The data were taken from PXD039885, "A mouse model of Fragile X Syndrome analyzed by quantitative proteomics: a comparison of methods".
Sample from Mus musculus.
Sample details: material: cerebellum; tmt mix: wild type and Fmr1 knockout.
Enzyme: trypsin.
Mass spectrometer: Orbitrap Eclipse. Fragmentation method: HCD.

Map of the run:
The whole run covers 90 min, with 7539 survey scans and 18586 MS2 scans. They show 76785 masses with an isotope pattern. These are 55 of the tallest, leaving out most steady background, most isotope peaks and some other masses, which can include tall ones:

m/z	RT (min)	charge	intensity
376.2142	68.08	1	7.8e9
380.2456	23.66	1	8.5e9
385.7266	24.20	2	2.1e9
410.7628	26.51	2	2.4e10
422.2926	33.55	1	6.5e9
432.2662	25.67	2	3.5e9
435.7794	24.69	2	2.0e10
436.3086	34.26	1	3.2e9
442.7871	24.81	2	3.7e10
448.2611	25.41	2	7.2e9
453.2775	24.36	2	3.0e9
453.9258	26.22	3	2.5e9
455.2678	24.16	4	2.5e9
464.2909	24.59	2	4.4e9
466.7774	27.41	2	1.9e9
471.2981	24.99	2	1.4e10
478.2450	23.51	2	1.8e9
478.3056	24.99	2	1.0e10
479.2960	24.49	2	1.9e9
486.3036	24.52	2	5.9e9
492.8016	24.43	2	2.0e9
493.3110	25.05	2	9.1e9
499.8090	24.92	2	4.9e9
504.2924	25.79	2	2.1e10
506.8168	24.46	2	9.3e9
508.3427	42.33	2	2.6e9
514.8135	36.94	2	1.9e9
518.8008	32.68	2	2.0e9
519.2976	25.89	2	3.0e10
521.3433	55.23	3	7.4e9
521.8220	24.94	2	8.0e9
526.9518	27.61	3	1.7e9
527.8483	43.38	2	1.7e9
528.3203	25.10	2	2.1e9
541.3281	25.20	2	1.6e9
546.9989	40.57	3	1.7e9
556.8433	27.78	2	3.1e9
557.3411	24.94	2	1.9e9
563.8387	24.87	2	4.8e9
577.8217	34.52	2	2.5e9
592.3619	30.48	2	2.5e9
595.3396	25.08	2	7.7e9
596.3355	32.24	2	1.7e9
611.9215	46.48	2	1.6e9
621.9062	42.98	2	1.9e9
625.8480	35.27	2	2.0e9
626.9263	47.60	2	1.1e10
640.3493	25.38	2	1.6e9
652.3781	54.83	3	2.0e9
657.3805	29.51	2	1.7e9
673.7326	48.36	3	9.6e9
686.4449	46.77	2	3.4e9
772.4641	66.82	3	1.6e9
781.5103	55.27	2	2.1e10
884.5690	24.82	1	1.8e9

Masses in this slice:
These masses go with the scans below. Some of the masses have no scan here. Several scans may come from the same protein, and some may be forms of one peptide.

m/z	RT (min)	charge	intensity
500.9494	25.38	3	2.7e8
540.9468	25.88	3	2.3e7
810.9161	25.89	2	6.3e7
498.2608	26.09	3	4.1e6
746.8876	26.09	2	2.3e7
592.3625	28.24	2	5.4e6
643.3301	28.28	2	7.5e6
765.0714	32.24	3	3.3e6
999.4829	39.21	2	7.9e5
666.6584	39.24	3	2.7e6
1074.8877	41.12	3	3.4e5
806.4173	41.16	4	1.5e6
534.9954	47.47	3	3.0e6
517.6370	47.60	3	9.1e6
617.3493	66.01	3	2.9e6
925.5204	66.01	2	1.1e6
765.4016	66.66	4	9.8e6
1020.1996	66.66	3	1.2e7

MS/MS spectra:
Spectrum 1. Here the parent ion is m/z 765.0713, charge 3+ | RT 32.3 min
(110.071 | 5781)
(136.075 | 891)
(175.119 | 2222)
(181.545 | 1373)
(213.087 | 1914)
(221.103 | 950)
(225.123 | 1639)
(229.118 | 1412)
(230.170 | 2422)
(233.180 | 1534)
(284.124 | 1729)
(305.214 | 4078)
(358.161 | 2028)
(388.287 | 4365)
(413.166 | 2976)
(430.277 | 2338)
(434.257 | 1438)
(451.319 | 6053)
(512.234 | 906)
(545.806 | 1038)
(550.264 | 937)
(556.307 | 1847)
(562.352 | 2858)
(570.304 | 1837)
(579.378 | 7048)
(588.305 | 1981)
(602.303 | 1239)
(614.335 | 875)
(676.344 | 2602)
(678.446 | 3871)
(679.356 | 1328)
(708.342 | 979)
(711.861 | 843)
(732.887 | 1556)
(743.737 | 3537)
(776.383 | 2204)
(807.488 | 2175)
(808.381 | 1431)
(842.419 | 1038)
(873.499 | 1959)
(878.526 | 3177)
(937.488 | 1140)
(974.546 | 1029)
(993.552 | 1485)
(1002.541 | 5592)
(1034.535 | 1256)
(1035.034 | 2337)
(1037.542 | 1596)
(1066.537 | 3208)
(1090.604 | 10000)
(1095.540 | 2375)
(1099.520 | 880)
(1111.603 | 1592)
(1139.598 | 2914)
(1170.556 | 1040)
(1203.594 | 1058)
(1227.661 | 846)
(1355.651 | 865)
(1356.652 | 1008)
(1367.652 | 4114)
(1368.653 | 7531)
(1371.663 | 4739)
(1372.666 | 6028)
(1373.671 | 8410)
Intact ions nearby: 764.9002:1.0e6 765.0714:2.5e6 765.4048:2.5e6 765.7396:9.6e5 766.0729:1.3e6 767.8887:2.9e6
Candidates:
1. [+42.0106]-SLDM[+15.9949]K[+304.2071]EHPDAEVQK[+304.2071] [almost certain]
Peak labels: 110.07: imm. H; 225.12: b2-18; 284.12: internal PDA; 305.21: intact tag; 358.16: b3; 413.17: internal PDAE; 451.32: y1; 512.23: internal PDAEV; 545.81: y7^2+; 562.35: y2-17; 579.38: y2; 602.30: b7^2+; 614.34: y8^2+; 678.45: y3; 708.34: b9^2+; 743.74: prec-64^3+; 807.49: y4; 808.38: b11^2+; 873.50: b5-64; 878.53: y5; 937.49: b5; 993.55: y6; 1002.54: b6-64; 1066.54: b6; 1090.60: y7; 1139.60: b7-64; 1203.59: b7; 1227.66: y8

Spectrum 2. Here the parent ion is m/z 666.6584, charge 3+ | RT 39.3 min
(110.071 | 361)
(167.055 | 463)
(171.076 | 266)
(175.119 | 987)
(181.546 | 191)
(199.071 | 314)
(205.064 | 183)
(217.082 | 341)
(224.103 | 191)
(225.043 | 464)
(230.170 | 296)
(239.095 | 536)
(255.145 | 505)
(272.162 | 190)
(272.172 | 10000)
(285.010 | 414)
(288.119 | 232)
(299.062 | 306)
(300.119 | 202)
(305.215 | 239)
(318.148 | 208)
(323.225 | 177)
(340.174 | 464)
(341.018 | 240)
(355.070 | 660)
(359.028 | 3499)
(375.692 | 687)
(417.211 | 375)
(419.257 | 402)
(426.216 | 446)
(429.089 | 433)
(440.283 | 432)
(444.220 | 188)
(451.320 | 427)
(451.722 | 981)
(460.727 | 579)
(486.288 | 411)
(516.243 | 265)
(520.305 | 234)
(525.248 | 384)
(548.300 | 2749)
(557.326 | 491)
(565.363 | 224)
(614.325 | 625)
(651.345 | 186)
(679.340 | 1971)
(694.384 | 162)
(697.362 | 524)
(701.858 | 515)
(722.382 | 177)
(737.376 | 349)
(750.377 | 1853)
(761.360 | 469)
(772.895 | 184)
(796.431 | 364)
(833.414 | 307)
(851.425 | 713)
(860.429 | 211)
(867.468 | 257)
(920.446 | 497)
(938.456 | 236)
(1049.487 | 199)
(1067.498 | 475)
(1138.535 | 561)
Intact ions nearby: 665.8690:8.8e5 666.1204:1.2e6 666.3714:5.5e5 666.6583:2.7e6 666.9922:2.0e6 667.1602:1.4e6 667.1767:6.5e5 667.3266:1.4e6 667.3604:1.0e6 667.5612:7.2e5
Candidates:
1. [+304.2071]-NEMATSEAVM[+15.9949]GLGDPR [almost certain]
Peak labels: 175.12: y1; 199.07: internal SE-18; 205.06: internal M[+15.9949]G; 217.08: internal SE; 255.15: y2-17; 272.17: y2; 288.12: internal SEA; 305.22: intact tag; 318.15: internal AVM[+15.9949]; 419.26: b1; 444.22: y4; 520.31: a2; 548.30: b2; 614.33: y6; 651.35: a3; 679.34: b3; 697.36: y7-64; 722.38: a4; 750.38: b4; 761.36: y7; 796.43: y8-64; 833.41: b5-18; 851.43: b5; 860.43: y8; 867.47: y9-64; 920.45: b6-18; 938.46: b6; 1049.49: b7-18; 1067.50: b7; 1138.54: b8

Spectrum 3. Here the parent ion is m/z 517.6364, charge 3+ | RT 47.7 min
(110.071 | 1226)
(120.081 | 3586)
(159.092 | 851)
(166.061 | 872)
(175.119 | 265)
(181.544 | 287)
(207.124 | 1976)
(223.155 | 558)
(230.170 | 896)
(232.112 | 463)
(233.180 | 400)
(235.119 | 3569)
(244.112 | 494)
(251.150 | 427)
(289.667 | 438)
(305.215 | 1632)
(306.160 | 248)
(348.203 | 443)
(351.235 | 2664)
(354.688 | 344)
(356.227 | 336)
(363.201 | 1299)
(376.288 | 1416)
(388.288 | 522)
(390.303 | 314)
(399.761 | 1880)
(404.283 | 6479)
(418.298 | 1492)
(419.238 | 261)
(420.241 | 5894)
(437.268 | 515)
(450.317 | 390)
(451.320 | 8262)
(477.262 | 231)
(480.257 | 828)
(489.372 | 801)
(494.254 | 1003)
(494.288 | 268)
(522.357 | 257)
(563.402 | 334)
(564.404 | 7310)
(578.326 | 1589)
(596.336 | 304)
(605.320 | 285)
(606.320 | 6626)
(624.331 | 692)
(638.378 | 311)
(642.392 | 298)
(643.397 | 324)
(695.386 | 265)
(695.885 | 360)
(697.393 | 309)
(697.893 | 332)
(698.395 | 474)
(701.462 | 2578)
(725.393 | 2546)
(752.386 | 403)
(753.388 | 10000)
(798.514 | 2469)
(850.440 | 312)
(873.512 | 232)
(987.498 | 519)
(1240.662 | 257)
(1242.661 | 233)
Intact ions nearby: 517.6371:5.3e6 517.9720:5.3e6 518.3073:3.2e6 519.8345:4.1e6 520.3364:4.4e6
Candidates:
1. [+304.2071]-DWFPHIK[+304.2071] [almost certain]
Peak labels: 110.07: imm. H; 120.08: imm. F; 159.09: imm. W; 207.12: internal PH-28; 223.16: internal HI-28; 235.12: internal PH; 251.15: internal HI; 305.22: intact tag; 348.20: internal PHI; 351.24: y3^2+; 399.76: y4^2+; 420.24: b1; 451.32: y1; 494.25: b5^2+; 564.40: y2; 578.33: a2; 606.32: b2; 701.46: y3; 725.39: a3; 753.39: b3; 798.51: y4; 850.44: b4; 987.50: b5

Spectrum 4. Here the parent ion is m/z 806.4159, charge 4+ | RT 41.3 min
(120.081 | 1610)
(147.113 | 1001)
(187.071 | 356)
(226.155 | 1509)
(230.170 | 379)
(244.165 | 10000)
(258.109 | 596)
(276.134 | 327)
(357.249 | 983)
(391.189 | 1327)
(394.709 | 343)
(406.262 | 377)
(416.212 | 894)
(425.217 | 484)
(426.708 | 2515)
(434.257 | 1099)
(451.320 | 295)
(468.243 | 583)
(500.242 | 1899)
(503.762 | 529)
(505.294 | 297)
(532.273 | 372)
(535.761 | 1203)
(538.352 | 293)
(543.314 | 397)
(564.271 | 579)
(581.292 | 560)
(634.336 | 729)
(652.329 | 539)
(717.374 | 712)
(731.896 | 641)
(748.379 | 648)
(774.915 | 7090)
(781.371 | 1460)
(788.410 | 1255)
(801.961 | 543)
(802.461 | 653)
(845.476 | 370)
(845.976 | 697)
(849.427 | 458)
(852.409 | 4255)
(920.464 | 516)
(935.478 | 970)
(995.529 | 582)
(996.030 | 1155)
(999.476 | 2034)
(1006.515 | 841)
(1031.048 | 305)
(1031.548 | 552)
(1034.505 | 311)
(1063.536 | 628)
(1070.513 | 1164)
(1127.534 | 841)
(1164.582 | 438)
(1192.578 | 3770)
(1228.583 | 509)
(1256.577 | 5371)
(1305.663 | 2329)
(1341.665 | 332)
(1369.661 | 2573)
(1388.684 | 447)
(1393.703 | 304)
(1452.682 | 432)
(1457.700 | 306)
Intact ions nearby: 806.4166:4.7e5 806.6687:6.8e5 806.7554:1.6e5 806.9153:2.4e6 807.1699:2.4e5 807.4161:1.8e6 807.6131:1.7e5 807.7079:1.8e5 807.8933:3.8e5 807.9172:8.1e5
Candidates:
1. [+304.2071]-EAENTANQAGNESPVQELRQDVSK[+304.2071] [highly likely]
Peak labels: 406.26: a1; 434.26: b1; 451.32: y1; 505.29: b2; 538.35: y2; 634.34: b3; 748.38: b4; 801.96: y11^2+; 802.46: y11^2+ iso1; 845.48: y12^2+; 845.98: y12^2+ iso1; 849.43: b5; 920.46: b6; 995.53: y15^2+; 996.03: y15^2+ iso1; 1006.52: a7; 1031.05: y16^2+; 1031.55: y16^2+ iso1; 1034.51: b7

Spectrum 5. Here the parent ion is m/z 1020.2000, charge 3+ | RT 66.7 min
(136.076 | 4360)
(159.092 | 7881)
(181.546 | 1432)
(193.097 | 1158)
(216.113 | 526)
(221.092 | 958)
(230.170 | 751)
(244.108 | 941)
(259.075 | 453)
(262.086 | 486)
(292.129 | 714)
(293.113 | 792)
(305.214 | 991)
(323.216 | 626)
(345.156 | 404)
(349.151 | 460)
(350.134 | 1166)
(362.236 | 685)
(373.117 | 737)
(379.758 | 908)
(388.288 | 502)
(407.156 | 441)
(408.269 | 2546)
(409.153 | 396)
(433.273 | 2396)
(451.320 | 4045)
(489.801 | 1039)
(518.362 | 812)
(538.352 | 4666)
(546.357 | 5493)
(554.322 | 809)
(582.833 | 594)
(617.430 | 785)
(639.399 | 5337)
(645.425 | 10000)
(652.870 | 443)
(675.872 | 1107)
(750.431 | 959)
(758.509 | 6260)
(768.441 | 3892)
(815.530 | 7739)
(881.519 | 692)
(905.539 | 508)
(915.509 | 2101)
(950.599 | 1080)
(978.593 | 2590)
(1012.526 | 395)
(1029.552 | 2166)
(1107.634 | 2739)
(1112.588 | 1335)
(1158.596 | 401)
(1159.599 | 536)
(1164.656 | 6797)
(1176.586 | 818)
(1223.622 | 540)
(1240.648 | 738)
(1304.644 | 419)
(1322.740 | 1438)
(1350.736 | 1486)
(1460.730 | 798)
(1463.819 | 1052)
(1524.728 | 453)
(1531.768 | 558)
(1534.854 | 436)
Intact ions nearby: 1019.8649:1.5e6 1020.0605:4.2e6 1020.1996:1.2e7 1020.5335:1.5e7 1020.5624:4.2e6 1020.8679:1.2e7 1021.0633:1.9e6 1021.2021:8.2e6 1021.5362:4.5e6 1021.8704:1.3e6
Candidates:
1. [+304.2071]-GALVLGYEGWLAGYQM[+15.9949]NFETSK[+304.2071] [almost certain]
Peak labels: 136.08: imm. Y; 159.09: imm. W; 193.10: internal GY-28; 216.11: internal GW-28; 221.09: internal GY; 244.11: internal GW; 262.09: internal M[+15.9949]N; 292.13: internal YQ; 293.11: internal YE; 305.21: intact tag; 349.15: internal GYQ; 350.13: internal GYE; 362.24: b1; 407.16: internal GYEG; 409.15: internal M[+15.9949]NF; 433.27: b2; 451.32: y1; 518.36: a3; 538.35: y2; 546.36: b3; 617.43: a4; 639.40: y3; 645.43: b4; 750.43: y4-18; 758.51: b5; 768.44: y4; 815.53: b6; 915.51: y5; 950.60: a7; 978.59: b7; 1012.53: y6-17; 1029.55: y6; 1107.63: b8; 1112.59: y7-64; 1164.66: b9; 1176.59: y7; 1240.65: y8-64; 1304.64: y8; 1322.74: a10; 1350.74: b10; 1460.73: y10-64; 1463.82: b11; 1524.73: y10; 1531.77: y11-64; 1534.85: b12

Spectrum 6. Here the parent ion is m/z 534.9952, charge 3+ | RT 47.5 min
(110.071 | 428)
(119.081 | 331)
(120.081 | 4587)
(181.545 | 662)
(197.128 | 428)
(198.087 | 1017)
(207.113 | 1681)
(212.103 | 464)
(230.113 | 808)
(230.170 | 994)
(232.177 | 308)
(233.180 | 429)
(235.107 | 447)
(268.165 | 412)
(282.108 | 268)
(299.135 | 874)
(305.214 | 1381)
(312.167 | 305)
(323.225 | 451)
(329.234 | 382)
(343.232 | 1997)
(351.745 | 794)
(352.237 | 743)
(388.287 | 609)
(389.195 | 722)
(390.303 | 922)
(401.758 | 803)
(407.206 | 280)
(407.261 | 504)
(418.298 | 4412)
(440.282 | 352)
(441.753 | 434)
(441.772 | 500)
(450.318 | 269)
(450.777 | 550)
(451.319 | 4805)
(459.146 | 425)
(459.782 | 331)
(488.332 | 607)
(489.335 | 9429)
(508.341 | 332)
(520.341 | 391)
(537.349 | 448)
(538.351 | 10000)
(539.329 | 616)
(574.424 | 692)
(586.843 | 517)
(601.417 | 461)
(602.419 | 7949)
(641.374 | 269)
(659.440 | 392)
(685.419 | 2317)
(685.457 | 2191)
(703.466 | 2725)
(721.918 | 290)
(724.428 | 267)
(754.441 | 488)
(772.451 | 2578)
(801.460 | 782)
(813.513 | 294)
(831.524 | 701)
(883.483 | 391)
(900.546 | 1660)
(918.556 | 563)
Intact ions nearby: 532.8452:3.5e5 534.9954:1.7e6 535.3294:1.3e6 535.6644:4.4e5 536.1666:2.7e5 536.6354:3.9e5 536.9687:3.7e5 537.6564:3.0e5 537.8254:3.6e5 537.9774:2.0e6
Candidates:
1. [+304.2071]-IALTQSFSK[+304.2071] [almost certain]
Peak labels: 120.08: imm. F; 207.11: internal SF-28; 212.10: internal TQ-18; 230.11: internal TQ; 235.11: internal SF; 305.21: intact tag; 390.30: a1; 418.30: b1; 441.75: y5-18^2+; 451.32: y1; 489.34: b2; 520.34: y2-18; 538.35: y2; 574.42: a3; 602.42: b3; 685.42: y3; 685.46: b4-18; 703.47: b4; 754.44: y4-18; 772.45: y4; 813.51: b5-18; 831.52: b5; 883.48: y5-17; 900.55: b6-18; 918.56: b6

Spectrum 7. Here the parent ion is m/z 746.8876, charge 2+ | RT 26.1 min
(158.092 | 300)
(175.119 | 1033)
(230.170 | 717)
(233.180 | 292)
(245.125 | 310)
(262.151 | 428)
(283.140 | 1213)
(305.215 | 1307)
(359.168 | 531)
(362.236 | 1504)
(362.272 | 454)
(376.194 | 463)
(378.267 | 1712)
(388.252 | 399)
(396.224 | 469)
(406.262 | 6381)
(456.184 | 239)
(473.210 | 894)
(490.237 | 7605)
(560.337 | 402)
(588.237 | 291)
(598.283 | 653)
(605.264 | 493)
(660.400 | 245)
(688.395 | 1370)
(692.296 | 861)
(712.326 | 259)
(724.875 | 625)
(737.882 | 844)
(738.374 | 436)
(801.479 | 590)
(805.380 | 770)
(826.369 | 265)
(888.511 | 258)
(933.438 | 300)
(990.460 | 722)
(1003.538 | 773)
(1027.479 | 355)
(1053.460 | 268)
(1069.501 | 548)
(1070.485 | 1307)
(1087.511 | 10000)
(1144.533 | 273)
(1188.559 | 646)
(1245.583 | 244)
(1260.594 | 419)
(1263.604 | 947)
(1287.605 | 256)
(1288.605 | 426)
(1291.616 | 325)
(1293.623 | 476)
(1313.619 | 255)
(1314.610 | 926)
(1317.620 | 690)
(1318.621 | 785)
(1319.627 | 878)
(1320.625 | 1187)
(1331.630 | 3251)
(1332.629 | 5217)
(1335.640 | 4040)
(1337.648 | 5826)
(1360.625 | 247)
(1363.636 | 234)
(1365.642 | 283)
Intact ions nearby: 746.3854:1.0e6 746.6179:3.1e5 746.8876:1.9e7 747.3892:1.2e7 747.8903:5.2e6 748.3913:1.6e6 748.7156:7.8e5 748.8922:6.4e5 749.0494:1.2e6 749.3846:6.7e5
Candidates:
1. [+304.2071]-TPGQLSDNNSR [almost certain]
Peak labels: 158.09: y1-17; 175.12: y1; 245.13: y2-17; 262.15: y2; 283.14: internal PGQ; 305.22: intact tag; 359.17: y3-17; 376.19: y3; 378.27: a1; 396.22: internal PGQL; 406.26: b1; 473.21: y4-17; 490.24: y4; 560.34: b3; 588.24: y5-17; 598.28: internal PGQLSD; 605.26: y5; 660.40: a4; 688.40: b4; 692.30: y6; 737.88: prec-18^2+; 738.37: prec-17^2+; 801.48: b5; 805.38: y7; 888.51: b6; 933.44: y8; 990.46: y9; 1003.54: b7; 1069.50: y10-18; 1070.49: y10-17; 1087.51: y10

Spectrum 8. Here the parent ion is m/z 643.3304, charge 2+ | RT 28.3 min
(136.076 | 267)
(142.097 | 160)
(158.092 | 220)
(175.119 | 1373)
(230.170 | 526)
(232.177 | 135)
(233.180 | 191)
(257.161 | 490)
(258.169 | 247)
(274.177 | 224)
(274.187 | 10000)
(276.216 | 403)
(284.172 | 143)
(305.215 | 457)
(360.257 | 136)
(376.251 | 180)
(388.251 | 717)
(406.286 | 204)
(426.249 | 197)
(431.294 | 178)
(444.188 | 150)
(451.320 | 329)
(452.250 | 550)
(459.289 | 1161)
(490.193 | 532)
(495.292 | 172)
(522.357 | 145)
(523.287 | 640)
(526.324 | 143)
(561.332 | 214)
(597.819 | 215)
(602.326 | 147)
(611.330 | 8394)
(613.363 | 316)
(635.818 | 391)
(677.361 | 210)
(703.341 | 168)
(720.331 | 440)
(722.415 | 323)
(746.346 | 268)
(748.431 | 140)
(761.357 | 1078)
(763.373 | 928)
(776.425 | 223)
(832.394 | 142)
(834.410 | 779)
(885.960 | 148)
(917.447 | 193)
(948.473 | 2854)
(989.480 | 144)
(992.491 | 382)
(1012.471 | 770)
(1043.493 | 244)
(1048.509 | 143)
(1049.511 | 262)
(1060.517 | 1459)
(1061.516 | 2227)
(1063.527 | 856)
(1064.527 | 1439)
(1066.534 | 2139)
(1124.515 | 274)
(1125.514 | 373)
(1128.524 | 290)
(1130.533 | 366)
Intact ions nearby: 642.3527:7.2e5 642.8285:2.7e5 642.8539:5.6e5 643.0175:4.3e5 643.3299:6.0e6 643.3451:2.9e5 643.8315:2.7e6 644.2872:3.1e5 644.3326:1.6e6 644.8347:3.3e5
Candidates:
1. [+304.2071]-M[+15.9949]APGYGDVR [almost certain]
Peak labels: 136.08: imm. Y; 158.09: y1-17; 175.12: y1; 257.16: y2-17; 274.19: y2; 305.22: intact tag; 452.25: b1; 459.29: b2-64; 490.19: internal PGYGD; 495.29: a2; 523.29: b2; 602.33: b3-18; 611.33: prec-64^2+; 613.36: b4-64; 677.36: b4; 746.35: y7-17; 763.37: y7; 776.43: b5-64; 834.41: y8; 948.47: b7-64; 1012.47: b7

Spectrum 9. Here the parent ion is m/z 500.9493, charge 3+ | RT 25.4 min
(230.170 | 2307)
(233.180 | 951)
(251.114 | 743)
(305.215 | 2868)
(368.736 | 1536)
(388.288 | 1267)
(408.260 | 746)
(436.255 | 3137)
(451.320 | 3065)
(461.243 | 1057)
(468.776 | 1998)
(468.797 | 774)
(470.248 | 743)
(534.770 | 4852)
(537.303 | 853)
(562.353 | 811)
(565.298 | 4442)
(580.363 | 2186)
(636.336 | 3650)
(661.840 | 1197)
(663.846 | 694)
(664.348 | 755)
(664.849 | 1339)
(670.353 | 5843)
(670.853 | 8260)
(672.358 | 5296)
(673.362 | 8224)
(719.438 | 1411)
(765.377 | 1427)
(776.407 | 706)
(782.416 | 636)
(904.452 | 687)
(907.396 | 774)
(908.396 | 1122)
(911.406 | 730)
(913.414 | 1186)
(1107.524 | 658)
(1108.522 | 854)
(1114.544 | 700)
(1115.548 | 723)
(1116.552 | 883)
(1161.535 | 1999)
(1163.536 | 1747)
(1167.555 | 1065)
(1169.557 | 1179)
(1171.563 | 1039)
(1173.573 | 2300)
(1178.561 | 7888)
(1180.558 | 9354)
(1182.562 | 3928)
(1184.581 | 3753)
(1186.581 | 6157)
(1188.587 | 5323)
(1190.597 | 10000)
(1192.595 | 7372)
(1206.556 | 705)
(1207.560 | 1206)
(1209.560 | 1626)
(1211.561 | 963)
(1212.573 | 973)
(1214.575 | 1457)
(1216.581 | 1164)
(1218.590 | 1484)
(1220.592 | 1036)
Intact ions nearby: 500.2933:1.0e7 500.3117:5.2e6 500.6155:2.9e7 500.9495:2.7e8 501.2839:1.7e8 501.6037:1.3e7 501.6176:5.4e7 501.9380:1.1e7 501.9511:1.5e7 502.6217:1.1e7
Candidates:
1. [+304.2071]-MEAEREK[+304.2071] [almost certain]
Peak labels: 305.22: intact tag; 368.74: y3^2+; 408.26: a1; 436.26: b1; 451.32: y1; 461.24: b5^2+; 468.78: y5^2+; 537.30: a2; 562.35: y2-18; 565.30: b2; 580.36: y2; 636.34: b3; 719.44: y3-17; 765.38: b4; 904.45: b5-17

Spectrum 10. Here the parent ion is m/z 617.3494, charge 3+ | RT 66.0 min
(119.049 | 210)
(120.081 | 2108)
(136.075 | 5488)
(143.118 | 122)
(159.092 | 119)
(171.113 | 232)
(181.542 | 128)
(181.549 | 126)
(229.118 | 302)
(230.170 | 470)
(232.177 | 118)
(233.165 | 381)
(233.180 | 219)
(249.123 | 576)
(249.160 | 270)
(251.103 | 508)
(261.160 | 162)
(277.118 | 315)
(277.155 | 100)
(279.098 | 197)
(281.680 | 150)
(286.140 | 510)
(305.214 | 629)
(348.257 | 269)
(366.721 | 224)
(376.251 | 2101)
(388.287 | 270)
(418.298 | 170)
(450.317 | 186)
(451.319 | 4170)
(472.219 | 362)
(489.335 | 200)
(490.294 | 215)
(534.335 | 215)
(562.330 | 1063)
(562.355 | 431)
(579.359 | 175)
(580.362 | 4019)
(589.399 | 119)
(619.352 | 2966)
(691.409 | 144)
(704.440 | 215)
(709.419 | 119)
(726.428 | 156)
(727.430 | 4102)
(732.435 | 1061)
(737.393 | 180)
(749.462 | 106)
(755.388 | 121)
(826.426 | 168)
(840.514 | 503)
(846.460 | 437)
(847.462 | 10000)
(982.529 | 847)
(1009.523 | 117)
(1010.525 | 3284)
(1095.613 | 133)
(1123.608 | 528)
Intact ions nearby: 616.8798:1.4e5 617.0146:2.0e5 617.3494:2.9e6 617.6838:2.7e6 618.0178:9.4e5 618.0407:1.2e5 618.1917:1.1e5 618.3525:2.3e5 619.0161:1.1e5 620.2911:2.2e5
Candidates:
1. [+304.2071]-AWGLDYLFEK[+304.2071] [almost certain]
Peak labels: 120.08: imm. F; 136.08: imm. Y; 143.12: internal GL-28; 159.09: imm. W; 171.11: internal GL; 229.12: internal LD; 233.17: internal LF-28; 249.12: internal FE-28; 249.16: internal YL-28; 251.10: internal DY-28; 261.16: internal LF; 277.12: internal FE; 277.16: internal YL; 279.10: internal DY; 281.68: y2-18^2+; 286.14: internal GLD; 305.21: intact tag; 348.26: a1; 376.25: b1; 451.32: y1; 472.22: internal WGLD; 534.34: a2; 562.33: b2; 562.36: y2-18; 580.36: y2; 619.35: b3; 704.44: a4; 709.42: y3-18; 727.43: y3; 732.44: b4; 840.51: y4; 847.46: b5; 982.53: a6; 1010.53: b6; 1095.61: a7; 1123.61: b7

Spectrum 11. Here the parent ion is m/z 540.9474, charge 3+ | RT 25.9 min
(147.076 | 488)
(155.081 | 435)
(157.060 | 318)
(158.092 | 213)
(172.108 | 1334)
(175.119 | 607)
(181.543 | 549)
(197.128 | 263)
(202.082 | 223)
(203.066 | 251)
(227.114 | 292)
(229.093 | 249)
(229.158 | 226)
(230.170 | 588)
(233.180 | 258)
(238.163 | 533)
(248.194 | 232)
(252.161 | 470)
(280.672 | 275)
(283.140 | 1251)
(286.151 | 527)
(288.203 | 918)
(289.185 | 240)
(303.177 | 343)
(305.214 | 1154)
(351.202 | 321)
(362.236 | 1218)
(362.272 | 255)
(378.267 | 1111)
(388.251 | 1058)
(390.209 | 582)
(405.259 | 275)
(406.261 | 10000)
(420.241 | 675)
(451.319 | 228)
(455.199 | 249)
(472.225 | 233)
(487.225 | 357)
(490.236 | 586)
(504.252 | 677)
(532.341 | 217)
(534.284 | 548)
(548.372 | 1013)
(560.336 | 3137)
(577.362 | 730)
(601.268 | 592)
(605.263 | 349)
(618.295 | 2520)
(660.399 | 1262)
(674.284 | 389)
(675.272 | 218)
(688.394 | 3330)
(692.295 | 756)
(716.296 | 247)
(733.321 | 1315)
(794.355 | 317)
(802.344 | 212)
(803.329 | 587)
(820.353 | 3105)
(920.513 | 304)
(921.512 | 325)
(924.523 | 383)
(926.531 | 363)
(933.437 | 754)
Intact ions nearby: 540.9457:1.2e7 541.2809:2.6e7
Relative to scan 7, this peptide measures about 128.06 Da heavier. Recurring here: scan 7's b1, b3 and b4. Moved by the same mass: that scan's y1 to 303.18 (y2 here), y2 to 390.21 (y3 here), y3 to 504.25 (y4 here), y4 to 618.30 (y5 here), y5 to 733.32 (y6 here).
Candidates:
1. [+304.2071]-TPGQLSDNNSRQ [almost certain]
Peak labels: 147.08: y1; 155.08: internal PG; 202.08: internal NS; 203.07: internal SD; 229.09: internal NN; 283.14: internal PGQ; 286.15: y2-17; 303.18: y2; 305.21: intact tag; 378.27: a1; 390.21: y3; 406.26: b1; 472.23: internal NNSR; 487.23: y4-17; 504.25: y4; 532.34: a3; 560.34: b3; 601.27: y5-17; 618.30: y5; 660.40: a4; 688.39: b4; 716.30: y6-17; 733.32: y6; 802.34: y7-18; 803.33: y7-17; 820.35: y7; 933.44: y8

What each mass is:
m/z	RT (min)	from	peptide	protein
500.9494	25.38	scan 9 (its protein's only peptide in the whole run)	[+304.2071]-MEAEREK[+304.2071]	Cplx2 (rests on one peptide)
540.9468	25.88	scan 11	[+304.2071]-TPGQLSDNNSRQ	Vps26b
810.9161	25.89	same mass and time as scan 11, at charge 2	[+304.2071]-TPGQLSDNNSRQ	Vps26b
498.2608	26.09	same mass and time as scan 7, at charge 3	[+304.2071]-TPGQLSDNNSR	Vps26b
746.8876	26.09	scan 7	[+304.2071]-TPGQLSDNNSR	Vps26b
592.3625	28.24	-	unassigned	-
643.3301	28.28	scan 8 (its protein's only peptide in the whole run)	[+304.2071]-M[+15.9949]APGYGDVR	Trappc13 (rests on one peptide)
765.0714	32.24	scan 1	[+42.0106]-SLDM[+15.9949]K[+304.2071]EHPDAEVQK[+304.2071]	Tpmt
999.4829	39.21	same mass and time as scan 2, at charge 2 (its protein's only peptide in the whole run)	[+304.2071]-NEMATSEAVM[+15.9949]GLGDPR	Gabrb2 (rests on one peptide)
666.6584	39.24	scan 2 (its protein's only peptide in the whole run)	[+304.2071]-NEMATSEAVM[+15.9949]GLGDPR	Gabrb2 (rests on one peptide)
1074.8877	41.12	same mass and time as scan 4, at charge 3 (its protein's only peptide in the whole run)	[+304.2071]-EAENTANQAGNESPVQELRQDVSK[+304.2071]	Wdr44 (rests on one peptide)
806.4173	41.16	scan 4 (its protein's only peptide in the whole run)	[+304.2071]-EAENTANQAGNESPVQELRQDVSK[+304.2071]	Wdr44 (rests on one peptide)
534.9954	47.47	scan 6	[+304.2071]-IALTQSFSK[+304.2071]	Dip2c
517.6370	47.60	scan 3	[+304.2071]-DWFPHIK[+304.2071]	Dip2c
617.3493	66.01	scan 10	[+304.2071]-AWGLDYLFEK[+304.2071]	Tpmt
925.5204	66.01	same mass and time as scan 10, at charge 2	[+304.2071]-AWGLDYLFEK[+304.2071]	Tpmt
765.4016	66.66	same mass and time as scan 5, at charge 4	[+304.2071]-GALVLGYEGWLAGYQM[+15.9949]NFETSK[+304.2071]	Vdac1
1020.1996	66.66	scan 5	[+304.2071]-GALVLGYEGWLAGYQM[+15.9949]NFETSK[+304.2071]	Vdac1

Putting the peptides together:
- Scans 1 and 10: 2 peptides of Thiopurine S-methyltransferase (Tpmt, O55060). These scans cover residues 2-15 and 224-233 of its 240 residues.
- Scans 3 and 6: 2 peptides of Disco interacting protein 2 homolog C (Dip2c, E9PWR4). These scans cover residues 482-488 and 1274-1282 of its 1557 residues.
- Scans 7 and 11: 2 peptides of Vacuolar protein sorting-associated protein 26B (Vps26b, Q8C0E2). These scans cover residues 325-336 of its 336 residues.